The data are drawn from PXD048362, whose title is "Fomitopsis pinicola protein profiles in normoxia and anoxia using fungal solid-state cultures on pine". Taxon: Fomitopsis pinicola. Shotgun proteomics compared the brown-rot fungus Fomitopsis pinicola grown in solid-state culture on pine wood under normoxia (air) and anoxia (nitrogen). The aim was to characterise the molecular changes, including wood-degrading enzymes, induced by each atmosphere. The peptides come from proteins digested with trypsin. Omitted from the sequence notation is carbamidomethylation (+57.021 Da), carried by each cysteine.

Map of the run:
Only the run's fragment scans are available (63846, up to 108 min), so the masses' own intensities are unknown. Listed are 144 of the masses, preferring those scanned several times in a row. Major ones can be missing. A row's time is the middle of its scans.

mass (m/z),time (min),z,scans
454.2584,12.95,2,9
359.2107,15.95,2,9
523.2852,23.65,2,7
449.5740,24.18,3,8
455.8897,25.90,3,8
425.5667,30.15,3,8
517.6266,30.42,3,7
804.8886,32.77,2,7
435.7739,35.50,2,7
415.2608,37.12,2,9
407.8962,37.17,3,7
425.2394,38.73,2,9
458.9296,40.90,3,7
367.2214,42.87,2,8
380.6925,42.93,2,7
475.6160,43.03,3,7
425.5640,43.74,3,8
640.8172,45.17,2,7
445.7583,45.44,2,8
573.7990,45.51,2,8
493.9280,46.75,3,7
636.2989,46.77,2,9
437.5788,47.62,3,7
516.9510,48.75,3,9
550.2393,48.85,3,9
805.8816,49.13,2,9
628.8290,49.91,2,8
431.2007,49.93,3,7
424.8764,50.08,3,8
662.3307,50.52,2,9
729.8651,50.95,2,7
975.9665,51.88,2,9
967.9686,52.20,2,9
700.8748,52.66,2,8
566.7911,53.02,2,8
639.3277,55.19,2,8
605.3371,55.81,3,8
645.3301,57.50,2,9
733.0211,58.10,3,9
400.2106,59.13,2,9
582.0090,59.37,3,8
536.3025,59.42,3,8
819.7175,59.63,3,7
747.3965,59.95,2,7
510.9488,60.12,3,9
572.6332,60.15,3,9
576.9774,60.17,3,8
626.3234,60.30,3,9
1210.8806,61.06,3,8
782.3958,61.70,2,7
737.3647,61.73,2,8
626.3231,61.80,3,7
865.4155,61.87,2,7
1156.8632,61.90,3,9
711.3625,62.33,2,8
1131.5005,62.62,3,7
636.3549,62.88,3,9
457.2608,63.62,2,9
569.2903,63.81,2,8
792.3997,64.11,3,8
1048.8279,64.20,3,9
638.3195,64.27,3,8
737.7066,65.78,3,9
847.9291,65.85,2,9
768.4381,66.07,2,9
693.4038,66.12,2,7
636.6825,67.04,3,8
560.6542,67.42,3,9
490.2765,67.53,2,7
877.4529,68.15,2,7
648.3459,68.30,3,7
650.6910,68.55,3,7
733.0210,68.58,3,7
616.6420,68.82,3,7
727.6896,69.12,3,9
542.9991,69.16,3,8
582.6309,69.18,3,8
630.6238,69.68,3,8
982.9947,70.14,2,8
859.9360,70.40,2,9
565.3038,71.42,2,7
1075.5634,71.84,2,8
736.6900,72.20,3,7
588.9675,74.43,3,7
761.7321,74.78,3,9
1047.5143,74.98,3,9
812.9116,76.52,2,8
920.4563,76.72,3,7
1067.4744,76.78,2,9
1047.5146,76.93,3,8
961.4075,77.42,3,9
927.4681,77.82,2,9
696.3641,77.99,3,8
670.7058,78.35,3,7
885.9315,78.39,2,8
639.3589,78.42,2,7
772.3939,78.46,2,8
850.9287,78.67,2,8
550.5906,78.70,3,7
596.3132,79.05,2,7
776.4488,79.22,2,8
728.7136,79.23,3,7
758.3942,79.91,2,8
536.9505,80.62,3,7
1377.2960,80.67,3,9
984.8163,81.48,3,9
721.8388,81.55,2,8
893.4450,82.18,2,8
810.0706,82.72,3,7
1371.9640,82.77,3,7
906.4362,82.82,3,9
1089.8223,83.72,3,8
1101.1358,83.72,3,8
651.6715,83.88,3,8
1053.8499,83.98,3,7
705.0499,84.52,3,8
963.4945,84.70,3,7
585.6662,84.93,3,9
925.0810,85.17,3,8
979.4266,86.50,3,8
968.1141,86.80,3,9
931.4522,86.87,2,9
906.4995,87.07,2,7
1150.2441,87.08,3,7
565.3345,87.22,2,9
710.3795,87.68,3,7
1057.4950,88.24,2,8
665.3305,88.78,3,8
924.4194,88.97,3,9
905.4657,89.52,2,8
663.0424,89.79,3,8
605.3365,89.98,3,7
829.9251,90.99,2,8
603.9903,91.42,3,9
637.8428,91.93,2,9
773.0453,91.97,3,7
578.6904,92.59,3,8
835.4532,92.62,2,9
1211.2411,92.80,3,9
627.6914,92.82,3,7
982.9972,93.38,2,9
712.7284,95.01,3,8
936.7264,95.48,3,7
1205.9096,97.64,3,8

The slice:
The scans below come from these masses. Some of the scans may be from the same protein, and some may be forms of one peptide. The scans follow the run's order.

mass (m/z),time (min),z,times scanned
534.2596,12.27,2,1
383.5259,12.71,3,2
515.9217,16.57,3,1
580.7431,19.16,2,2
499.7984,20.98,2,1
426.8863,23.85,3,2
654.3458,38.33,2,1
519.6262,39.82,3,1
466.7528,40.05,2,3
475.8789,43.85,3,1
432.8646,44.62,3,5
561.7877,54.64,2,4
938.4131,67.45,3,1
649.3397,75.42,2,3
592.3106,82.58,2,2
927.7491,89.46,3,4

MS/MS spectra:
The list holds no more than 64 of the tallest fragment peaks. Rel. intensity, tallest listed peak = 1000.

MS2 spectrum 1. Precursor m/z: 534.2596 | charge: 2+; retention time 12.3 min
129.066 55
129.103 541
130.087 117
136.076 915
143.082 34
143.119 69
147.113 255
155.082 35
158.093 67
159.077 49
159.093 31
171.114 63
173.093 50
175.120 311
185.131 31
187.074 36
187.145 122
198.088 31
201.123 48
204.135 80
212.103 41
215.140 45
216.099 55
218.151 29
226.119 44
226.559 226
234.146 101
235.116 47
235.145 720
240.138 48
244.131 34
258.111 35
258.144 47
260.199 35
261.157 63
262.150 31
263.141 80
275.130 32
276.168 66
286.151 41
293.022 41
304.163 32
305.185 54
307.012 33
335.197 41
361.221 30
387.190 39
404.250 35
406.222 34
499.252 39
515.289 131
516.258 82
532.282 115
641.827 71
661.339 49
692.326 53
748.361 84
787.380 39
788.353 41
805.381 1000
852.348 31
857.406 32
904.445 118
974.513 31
Ranked matches:
* YVGSETQQR [99%]
Protein: Glycoside hydrolase family 5 domain-containing protein (FOMPIDRAFT_127526, S8EBG0, Fomitopsis schrenkii)
Assigned peaks: 175.120 = y1; 532.282 = y4; 661.339 = y5; 748.361 = y6; 805.381 = y7; 904.445 = y8; 263.141 = b2; 158.093 = y1-NH3; 286.151 = y2-NH3; 787.380 = y7-H2O; 788.353 = y7-NH3; 235.145 = a2; 226.119 = int(VGS-H2O); 244.131 = int(VGS); 136.076 = immonium Y

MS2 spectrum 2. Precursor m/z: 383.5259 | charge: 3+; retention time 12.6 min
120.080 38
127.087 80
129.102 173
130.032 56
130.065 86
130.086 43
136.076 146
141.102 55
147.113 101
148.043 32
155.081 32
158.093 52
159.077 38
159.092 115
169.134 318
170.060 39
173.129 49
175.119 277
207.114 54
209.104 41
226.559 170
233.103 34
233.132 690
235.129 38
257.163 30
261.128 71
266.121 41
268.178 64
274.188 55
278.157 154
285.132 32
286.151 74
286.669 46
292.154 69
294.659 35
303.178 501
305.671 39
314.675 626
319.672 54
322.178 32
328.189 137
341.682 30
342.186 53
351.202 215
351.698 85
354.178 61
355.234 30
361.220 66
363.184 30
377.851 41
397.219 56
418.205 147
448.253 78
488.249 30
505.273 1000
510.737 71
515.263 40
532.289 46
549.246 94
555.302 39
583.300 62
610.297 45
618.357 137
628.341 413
Ranked matches:
* KREWMDQR [99%]
Protein: Glycoside hydrolase family 5 domain-containing protein (FOMPIDRAFT_127526, S8EBG0, Fomitopsis schrenkii)
Assigned peaks: 175.119 = y1; 303.178 = y2; 418.205 = y3; 549.246 = y4; 510.737 = y7^2; 158.093 = y1-NH3; 286.151 = y2-NH3; 266.121 = y4-H2O^2; 268.178 = b2-NH3; 397.219 = b3-NH3; 583.300 = b4-NH3; 292.154 = b4-NH3^2; 377.851 = p-NH3^3; 159.092 = immonium W
Apparently also in the isolation window: M[Oxidation]IGSSVR [z=2] - 261.128 = b2; 274.188 = y2; 361.220 = y3; 448.253 = y4; 505.273 = y5; 618.357 = y6

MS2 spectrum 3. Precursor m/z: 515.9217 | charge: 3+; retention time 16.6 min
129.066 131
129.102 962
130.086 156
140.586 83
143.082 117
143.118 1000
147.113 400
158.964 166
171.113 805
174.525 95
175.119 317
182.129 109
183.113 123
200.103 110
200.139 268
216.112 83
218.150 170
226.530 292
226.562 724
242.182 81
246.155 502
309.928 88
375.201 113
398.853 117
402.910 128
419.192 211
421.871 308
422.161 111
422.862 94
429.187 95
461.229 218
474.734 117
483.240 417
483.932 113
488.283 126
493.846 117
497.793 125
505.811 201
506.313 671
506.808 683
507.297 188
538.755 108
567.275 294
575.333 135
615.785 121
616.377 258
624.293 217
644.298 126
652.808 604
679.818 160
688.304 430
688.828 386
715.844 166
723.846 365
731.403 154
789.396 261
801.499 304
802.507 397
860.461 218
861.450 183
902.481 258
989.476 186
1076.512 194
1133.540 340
Ranked matches:
* VAAGNGSEEDKLEAR [99%]
Protein: ATP synthase subunit delta, mitochondrial (FOMPIDRAFT_1021792, S8EMG6, Fomitopsis schrenkii)
Assigned peaks: 175.119 = y1; 246.155 = y2; 375.201 = y3; 488.283 = y4; 616.377 = y5; 731.403 = y6; 989.476 = y8; 1076.512 = y9; 1133.540 = y10; 567.275 = y10^2; 624.293 = y11^2; 652.808 = y12^2; 723.846 = y14^2; 171.113 = b2; 615.785 = y11-NH3^2; 644.298 = y12-NH3^2; 679.818 = y13-NH3^2; 143.118 = a2; 200.103 = int(AAG)

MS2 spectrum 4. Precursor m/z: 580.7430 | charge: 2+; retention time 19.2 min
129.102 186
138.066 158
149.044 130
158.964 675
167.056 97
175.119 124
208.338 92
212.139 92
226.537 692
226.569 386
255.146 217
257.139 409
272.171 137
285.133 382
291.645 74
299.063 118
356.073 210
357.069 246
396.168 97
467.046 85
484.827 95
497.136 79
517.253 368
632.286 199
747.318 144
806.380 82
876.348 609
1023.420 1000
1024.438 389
Ranked matches:
* HFEDDMNPR [99%]
Protein: Glycoside hydrolase family 5 domain-containing protein (FOMPIDRAFT_127526, S8EBG0, Fomitopsis schrenkii)
Assigned peaks: 175.119 = y1; 272.171 = y2; 517.253 = y4; 632.286 = y5; 747.318 = y6; 876.348 = y7; 1023.420 = y8; 285.133 = b2; 255.146 = y2-NH3; 396.168 = b3-H2O; 257.139 = a2

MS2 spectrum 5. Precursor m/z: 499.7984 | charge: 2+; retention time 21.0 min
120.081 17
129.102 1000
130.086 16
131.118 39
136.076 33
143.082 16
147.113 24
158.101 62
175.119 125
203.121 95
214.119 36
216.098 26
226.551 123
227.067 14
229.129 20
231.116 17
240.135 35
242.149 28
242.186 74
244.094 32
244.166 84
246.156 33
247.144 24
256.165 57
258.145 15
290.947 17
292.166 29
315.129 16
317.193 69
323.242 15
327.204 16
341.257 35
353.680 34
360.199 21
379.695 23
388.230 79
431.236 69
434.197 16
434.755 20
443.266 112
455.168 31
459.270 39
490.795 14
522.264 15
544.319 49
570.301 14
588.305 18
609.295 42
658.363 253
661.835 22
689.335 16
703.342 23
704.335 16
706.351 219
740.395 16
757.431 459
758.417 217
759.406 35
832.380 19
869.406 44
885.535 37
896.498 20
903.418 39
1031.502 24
Ranked matches: none found
Some peaks fit a peptide that may have been co-isolated: IKVNLANAR [z=2] - 175.119 = y1; 242.186 = b2; 246.156 = y2; 341.257 = b3; 360.199 = y3; 431.236 = y4; 544.319 = y5; 658.363 = y6; 757.431 = y7

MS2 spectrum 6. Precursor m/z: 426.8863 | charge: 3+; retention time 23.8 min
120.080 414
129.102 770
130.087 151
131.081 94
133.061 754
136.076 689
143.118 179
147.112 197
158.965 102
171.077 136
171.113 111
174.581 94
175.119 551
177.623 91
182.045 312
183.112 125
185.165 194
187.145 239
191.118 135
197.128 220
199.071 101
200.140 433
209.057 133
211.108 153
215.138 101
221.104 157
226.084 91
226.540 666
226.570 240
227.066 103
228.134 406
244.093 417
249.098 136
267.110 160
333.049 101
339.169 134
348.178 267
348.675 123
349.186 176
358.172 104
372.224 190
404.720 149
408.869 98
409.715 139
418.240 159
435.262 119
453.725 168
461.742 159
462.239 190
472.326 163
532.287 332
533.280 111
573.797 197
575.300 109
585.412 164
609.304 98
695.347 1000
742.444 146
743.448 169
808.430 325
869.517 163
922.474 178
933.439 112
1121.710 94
Ranked matches:
* DQLNIYNKDR [99%]
Protein: Glycoside hydrolase family 5 domain-containing protein (FOMPIDRAFT_127526, S8EBG0, Fomitopsis schrenkii)
Assigned peaks: 175.119 = y1; 418.240 = y3; 532.287 = y4; 695.347 = y5; 348.178 = y5^2; 808.430 = y6; 404.720 = y6^2; 922.474 = y7; 461.742 = y7^2; 244.093 = b2; 573.797 = y9-NH3^2; 226.084 = b2-H2O; 227.066 = b2-NH3; 339.169 = b3-H2O; 358.172 = int(NKD); 136.076 = immonium Y

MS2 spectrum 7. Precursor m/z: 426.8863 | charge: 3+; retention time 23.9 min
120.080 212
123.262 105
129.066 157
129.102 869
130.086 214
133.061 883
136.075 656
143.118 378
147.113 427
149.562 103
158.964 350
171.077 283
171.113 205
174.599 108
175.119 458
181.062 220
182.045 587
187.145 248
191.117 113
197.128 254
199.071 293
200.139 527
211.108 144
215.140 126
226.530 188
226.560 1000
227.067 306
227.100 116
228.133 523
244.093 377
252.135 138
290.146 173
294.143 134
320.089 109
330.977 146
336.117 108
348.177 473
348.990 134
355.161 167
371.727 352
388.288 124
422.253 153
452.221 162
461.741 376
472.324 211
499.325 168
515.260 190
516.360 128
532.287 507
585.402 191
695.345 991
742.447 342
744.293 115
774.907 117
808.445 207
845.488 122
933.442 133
Same precursor as scan 6 and at about the same time. Recurring here: that scan's b2, y1, y4, y5, y5^2 and y7^2.
Ranked matches:
* DQLNIYNKDR [99%]
Protein: Glycoside hydrolase family 5 domain-containing protein (FOMPIDRAFT_127526, S8EBG0, Fomitopsis schrenkii)
Assigned peaks: 175.119 = y1; 290.146 = y2; 532.287 = y4; 695.345 = y5; 348.177 = y5^2; 461.741 = y7^2; 244.093 = b2; 515.260 = y4-NH3; 227.067 = b2-NH3; 136.075 = immonium Y

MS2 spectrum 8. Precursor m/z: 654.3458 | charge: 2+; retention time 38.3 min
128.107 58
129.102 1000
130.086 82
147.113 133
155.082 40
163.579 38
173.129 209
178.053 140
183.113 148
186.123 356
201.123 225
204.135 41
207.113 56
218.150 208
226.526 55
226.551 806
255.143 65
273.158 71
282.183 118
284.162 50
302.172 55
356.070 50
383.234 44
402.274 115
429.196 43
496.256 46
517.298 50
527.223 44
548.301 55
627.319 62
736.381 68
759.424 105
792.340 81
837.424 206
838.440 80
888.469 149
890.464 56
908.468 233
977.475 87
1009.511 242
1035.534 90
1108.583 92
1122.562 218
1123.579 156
Ranked matches:
* GKSFEEIDAIAK [99%]
Protein: Glycoside hydrolase family 5 domain-containing protein (FOMPIDRAFT_127526, S8EBG0, Fomitopsis schrenkii)
Assigned peaks: 147.113 = y1; 218.150 = y2; 402.274 = y4; 517.298 = y5; 759.424 = y7; 888.469 = y8; 1035.534 = y9; 1122.562 = y10; 186.123 = b2; 273.158 = b3; 977.475 = b9; 129.102 = y1-H2O; 130.086 = y1-NH3; 201.123 = y2-NH3; 255.143 = b3-H2O; 429.196 = int(EIDA)

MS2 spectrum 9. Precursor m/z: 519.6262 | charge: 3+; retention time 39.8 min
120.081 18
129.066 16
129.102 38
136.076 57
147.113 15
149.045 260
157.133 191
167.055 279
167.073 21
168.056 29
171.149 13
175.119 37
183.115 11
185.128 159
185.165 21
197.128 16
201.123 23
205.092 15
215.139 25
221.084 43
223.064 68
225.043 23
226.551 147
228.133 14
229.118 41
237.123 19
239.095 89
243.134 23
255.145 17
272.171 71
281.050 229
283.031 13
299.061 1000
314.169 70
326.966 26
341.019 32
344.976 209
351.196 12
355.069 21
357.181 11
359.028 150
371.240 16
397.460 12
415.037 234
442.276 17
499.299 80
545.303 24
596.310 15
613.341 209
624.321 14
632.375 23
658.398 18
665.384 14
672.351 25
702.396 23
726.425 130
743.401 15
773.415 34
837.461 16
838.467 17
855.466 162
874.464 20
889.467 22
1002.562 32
Ranked matches:
* AGVVEVLEQGNVSKK [90%]
Protein: ATP synthase subunit delta, mitochondrial (FOMPIDRAFT_1021792, S8EMG6, Fomitopsis schrenkii)
Assigned peaks: 147.113 = y1; 632.375 = y6; 889.467 = y8; 1002.562 = y9; 665.384 = y12^2; 129.066 = b2; 228.133 = b3; 129.102 = y1-H2O; 743.401 = y7-NH3
Apparently also in the isolation window: ALEINGAVPR [z=2] - 175.119 = y1; 185.128 = b2; 272.171 = y2; 314.169 = b3; 371.240 = y3; 442.276 = y4; 499.299 = y5; 613.341 = y6; 726.425 = y7; 855.466 = y8

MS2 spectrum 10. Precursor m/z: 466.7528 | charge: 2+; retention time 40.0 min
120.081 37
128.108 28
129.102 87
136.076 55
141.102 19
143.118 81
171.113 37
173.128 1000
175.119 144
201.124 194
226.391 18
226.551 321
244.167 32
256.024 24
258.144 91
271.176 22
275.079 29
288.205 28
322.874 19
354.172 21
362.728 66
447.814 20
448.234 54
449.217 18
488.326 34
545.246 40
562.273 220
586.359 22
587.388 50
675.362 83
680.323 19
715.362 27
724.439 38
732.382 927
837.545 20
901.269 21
Ranked matches:
* SLGLNCIR [99%]
Protein: Glycoside hydrolase family 5 domain-containing protein (FOMPIDRAFT_127526, S8EBG0, Fomitopsis schrenkii)
Assigned peaks: 175.119 = y1; 288.205 = y2; 448.234 = y3; 562.273 = y4; 675.362 = y5; 732.382 = y6; 201.124 = b2; 258.144 = b3; 271.176 = y2-NH3; 545.246 = y4-NH3; 715.362 = y6-NH3; 173.128 = a2; 143.118 = int(LG-CO); 171.113 = int(LG); 275.079 = int(NC)

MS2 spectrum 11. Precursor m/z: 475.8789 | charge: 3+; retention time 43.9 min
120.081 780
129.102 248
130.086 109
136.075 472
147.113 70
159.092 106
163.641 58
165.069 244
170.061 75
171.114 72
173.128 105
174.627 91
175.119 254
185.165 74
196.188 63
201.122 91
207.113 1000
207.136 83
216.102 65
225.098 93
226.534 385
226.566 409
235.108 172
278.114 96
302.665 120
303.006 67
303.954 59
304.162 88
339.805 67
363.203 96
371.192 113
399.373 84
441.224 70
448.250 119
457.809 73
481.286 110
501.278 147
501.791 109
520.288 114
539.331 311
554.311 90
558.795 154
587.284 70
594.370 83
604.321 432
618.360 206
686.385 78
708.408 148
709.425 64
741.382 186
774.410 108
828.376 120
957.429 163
Ranked matches:
* SFSFENCLHRE [85%]
* anything else [15%]
Protein: Glycoside hydrolase family 5 domain-containing protein (FOMPIDRAFT_127526, S8EBG0, Fomitopsis schrenkii)
Assigned peaks: 304.162 = y2; 441.224 = y3; 554.311 = y4; 828.376 = y6; 957.429 = y7; 235.108 = b2; 207.113 = a2; 120.081 = immonium F

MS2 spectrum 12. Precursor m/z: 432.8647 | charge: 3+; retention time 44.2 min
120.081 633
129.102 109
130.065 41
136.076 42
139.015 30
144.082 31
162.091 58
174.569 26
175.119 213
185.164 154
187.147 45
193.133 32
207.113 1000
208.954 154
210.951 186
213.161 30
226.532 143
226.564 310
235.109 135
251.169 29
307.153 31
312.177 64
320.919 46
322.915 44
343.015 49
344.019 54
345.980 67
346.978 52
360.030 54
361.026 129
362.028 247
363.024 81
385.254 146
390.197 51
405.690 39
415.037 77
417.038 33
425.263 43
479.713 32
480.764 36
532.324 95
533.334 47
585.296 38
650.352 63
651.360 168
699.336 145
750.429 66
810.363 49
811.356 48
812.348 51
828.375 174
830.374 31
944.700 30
Relative to scan 11, this peptide measures about 129.04 Da lighter. Shared peaks include scan 11's b2. Moved by the same mass: scan 11's y2 to 175.119 (y1 here), y3 to 312.177 (y2 here), y4 to 425.263 (y3 here), y6 to 699.336 (y5 here), y7 to 828.375 (y6 here).
Ranked matches:
* SFSFENCLHR [99%]
Protein: Glycoside hydrolase family 5 domain-containing protein (FOMPIDRAFT_127526, S8EBG0, Fomitopsis schrenkii)
Assigned peaks: 175.119 = y1; 312.177 = y2; 425.263 = y3; 585.296 = y4; 699.336 = y5; 828.375 = y6; 235.109 = b2; 810.363 = y6-H2O; 811.356 = y6-NH3; 405.690 = y6-H2O^2; 479.713 = y7-NH3^2; 207.113 = a2; 120.081 = immonium F

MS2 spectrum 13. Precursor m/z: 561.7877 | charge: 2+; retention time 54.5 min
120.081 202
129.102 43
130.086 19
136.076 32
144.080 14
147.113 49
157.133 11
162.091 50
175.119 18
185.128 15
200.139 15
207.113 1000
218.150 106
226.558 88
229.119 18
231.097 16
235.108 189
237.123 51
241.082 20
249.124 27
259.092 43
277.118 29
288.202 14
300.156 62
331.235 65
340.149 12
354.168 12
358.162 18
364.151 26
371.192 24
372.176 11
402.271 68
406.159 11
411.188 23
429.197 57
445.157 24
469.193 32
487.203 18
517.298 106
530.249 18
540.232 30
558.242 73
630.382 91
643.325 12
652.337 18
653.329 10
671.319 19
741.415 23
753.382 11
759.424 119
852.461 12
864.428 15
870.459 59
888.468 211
Against scan 8, the neutral mass is about 185.12 Da lighter. The peaks in common include that scan's y1, y2, y4, y5, y7 and y8.
Ranked matches:
* SFEEIDAIAK [99%]
Protein: Glycoside hydrolase family 5 domain-containing protein (FOMPIDRAFT_127526, S8EBG0, Fomitopsis schrenkii)
Assigned peaks: 147.113 = y1; 218.150 = y2; 331.235 = y3; 402.271 = y4; 517.298 = y5; 630.382 = y6; 759.424 = y7; 888.468 = y8; 235.108 = b2; 364.151 = b3; 129.102 = y1-H2O; 130.086 = y1-NH3; 200.139 = y2-H2O; 741.415 = y7-H2O; 870.459 = y8-H2O; 207.113 = a2; 157.133 = int(AI-CO); 185.128 = int(AI); 229.119 = int(ID); 231.097 = int(EE-CO); 241.082 = int(EE-H2O); 249.124 = int(FE-CO); 259.092 = int(EE); 277.118 = int(FE); 300.156 = int(IDA); 340.149 = int(EID-H2O); 354.168 = int(EEI-H2O); 358.162 = int(EID); 371.192 = int(DAIA); 372.176 = int(EEI); 406.159 = int(FEE); 429.197 = int(EIDA); 487.203 = int(EEID); 120.081 = immonium F

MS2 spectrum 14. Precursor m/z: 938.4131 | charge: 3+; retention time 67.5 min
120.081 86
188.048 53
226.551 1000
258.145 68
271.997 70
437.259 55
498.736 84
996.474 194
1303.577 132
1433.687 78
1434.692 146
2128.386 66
Ranked matches:
* GAGLGGWM[Oxidation]NM[Oxidation]ENFISGYPGCEHQIR [60%]
* anything else [40%]
Protein: Glycoside hydrolase family 5 domain-containing protein (FOMPIDRAFT_127526, S8EBG0, Fomitopsis schrenkii), if the peptide is right
Assigned peaks: 996.474 = y8; 498.736 = y8^2; 1303.577 = y11; 258.145 = int(ISG); 120.081 = immonium F

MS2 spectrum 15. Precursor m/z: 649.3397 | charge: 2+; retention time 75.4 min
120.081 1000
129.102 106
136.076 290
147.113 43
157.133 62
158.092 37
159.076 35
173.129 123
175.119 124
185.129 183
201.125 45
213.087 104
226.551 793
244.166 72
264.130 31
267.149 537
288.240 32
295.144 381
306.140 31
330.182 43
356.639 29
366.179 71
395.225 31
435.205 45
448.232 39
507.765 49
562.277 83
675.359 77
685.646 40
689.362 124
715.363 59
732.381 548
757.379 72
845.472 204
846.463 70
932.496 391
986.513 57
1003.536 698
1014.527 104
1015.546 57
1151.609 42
Relative to scan 10, this peptide measures about 365.17 Da heavier. The peaks in common include that scan's y1, y3, y4, y5 and y6.
Ranked matches:
* FFASLGLNCIR [99%]
Protein: Glycoside hydrolase family 5 domain-containing protein (FOMPIDRAFT_127526, S8EBG0, Fomitopsis schrenkii)
Assigned peaks: 175.119 = y1; 448.232 = y3; 562.277 = y4; 675.359 = y5; 732.381 = y6; 845.472 = y7; 932.496 = y8; 1003.536 = y9; 295.144 = b2; 366.179 = b3; 158.092 = y1-NH3; 986.513 = y9-NH3; 435.205 = b4-H2O; 267.149 = a2; 159.076 = int(AS); 173.129 = int(SL-CO); 201.125 = int(SL); 120.081 = immonium F

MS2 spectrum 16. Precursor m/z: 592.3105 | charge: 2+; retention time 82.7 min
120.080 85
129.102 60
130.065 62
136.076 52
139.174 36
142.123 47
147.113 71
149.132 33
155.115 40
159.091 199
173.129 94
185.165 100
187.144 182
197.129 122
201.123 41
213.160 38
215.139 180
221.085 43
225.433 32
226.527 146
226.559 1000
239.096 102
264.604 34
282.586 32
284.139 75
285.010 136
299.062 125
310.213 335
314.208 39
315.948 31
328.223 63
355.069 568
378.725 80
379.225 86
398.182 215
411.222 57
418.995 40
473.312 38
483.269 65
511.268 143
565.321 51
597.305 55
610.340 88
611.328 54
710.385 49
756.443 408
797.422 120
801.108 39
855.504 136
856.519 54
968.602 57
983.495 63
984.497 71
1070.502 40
Ranked matches:
* LSWSIWTYK [90%]
Protein: Glycoside hydrolase family 5 domain-containing protein (FOMPIDRAFT_127526, S8EBG0, Fomitopsis schrenkii)
Assigned peaks: 147.113 = y1; 411.222 = y3; 597.305 = y4; 710.385 = y5; 797.422 = y6; 983.495 = y7; 201.123 = b2; 129.102 = y1-H2O; 173.129 = a2; 136.076 = immonium Y; 159.091 = immonium W; 984.497 = y7 M+1

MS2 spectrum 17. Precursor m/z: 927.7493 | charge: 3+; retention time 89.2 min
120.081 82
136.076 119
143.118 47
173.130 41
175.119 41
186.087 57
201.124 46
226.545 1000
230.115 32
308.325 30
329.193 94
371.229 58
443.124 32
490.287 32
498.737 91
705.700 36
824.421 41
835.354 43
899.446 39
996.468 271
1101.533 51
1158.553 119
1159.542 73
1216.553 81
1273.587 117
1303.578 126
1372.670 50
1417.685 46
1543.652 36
Ranked matches:
* GAGLGGWMNMENFISGYPGCEHQIR [90%]
Protein: Glycoside hydrolase family 5 domain-containing protein (FOMPIDRAFT_127526, S8EBG0, Fomitopsis schrenkii)
Assigned peaks: 175.119 = y1; 996.468 = y8; 498.737 = y8^2; 1216.553 = y10; 1303.578 = y11; 186.087 = b3; 120.081 = immonium F; 136.076 = immonium Y
Apparently also in the isolation window: SILGLVDGPDAQVFDGPR [z=2] - 201.124 = b2; 329.193 = y3; 371.229 = b4; 1101.533 = y10; 1158.553 = y11; 1273.587 = y12

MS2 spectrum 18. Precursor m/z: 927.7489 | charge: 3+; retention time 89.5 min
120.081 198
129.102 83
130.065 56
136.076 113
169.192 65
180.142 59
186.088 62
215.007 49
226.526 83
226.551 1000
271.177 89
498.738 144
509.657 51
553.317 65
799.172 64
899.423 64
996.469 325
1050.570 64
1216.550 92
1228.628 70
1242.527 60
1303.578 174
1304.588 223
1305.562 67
The same precursor as scan 17 and at about the same time. Recurring here: that scan's b3, y8, y8^2, y10 and y11.
Ranked matches:
* GAGLGGWMNMENFISGYPGCEHQIR [90%]
Protein: Glycoside hydrolase family 5 domain-containing protein (FOMPIDRAFT_127526, S8EBG0, Fomitopsis schrenkii)
Assigned peaks: 553.317 = y4; 899.423 = y7; 996.469 = y8; 498.738 = y8^2; 1216.550 = y10; 1303.578 = y11; 186.088 = b3; 271.177 = y2-NH3; 120.081 = immonium F; 136.076 = immonium Y; 1304.588 = y11 M+1

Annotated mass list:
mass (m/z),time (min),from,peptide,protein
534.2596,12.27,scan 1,YVGSETQQR,Glycoside hydrolase family 5 domain-containing protein (S8EBG0)
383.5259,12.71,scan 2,KREWMDQR,Glycoside hydrolase family 5 domain-containing protein (S8EBG0)
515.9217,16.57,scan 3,VAAGNGSEEDKLEAR,"ATP synthase subunit delta, mitochondrial (S8EMG6)"
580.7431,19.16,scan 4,HFEDDMNPR,Glycoside hydrolase family 5 domain-containing protein (S8EBG0)
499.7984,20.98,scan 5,no label,-
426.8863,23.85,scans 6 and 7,DQLNIYNKDR,Glycoside hydrolase family 5 domain-containing protein (S8EBG0)
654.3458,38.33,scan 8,GKSFEEIDAIAK,Glycoside hydrolase family 5 domain-containing protein (S8EBG0)
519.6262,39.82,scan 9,AGVVEVLEQGNVSKK,"ATP synthase subunit delta, mitochondrial (S8EMG6)"
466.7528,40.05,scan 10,SLGLNCIR,Glycoside hydrolase family 5 domain-containing protein (S8EBG0)
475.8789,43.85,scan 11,SFSFENCLHRE,Glycoside hydrolase family 5 domain-containing protein (S8EBG0)
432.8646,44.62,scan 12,SFSFENCLHR,Glycoside hydrolase family 5 domain-containing protein (S8EBG0)
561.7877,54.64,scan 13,SFEEIDAIAK,Glycoside hydrolase family 5 domain-containing protein (S8EBG0)
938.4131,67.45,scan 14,GAGLGGWM[Oxidation]NM[Oxidation]ENFISGYPGCEHQIR (uncertain),"Glycoside hydrolase family 5 domain-containing protein (S8EBG0), if the peptide is right"
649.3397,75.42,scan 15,FFASLGLNCIR,Glycoside hydrolase family 5 domain-containing protein (S8EBG0)
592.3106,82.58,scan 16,LSWSIWTYK,Glycoside hydrolase family 5 domain-containing protein (S8EBG0)
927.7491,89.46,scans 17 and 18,GAGLGGWMNMENFISGYPGCEHQIR,Glycoside hydrolase family 5 domain-containing protein (S8EBG0)

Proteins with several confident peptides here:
- Scans 1, 2, 4, 6, 7, 8, 10, 11, 12, 13, 15, 16, 17 and 18: 12 peptides of Glycoside hydrolase family 5 domain-containing protein (FOMPIDRAFT_127526, S8EBG0, Fomitopsis schrenkii). These scans cover residues 23-47, 78-88, 95-103, 260-268, 277-284, 320-338 and 437-459 of its 474 residues. Scan 14 may belong here too.
- Scans 3 and 9: 2 peptides of ATP synthase subunit delta, mitochondrial (FOMPIDRAFT_1021792, S8EMG6, Fomitopsis schrenkii). These scans cover residues 76-90 and 134-148 of its 164 residues.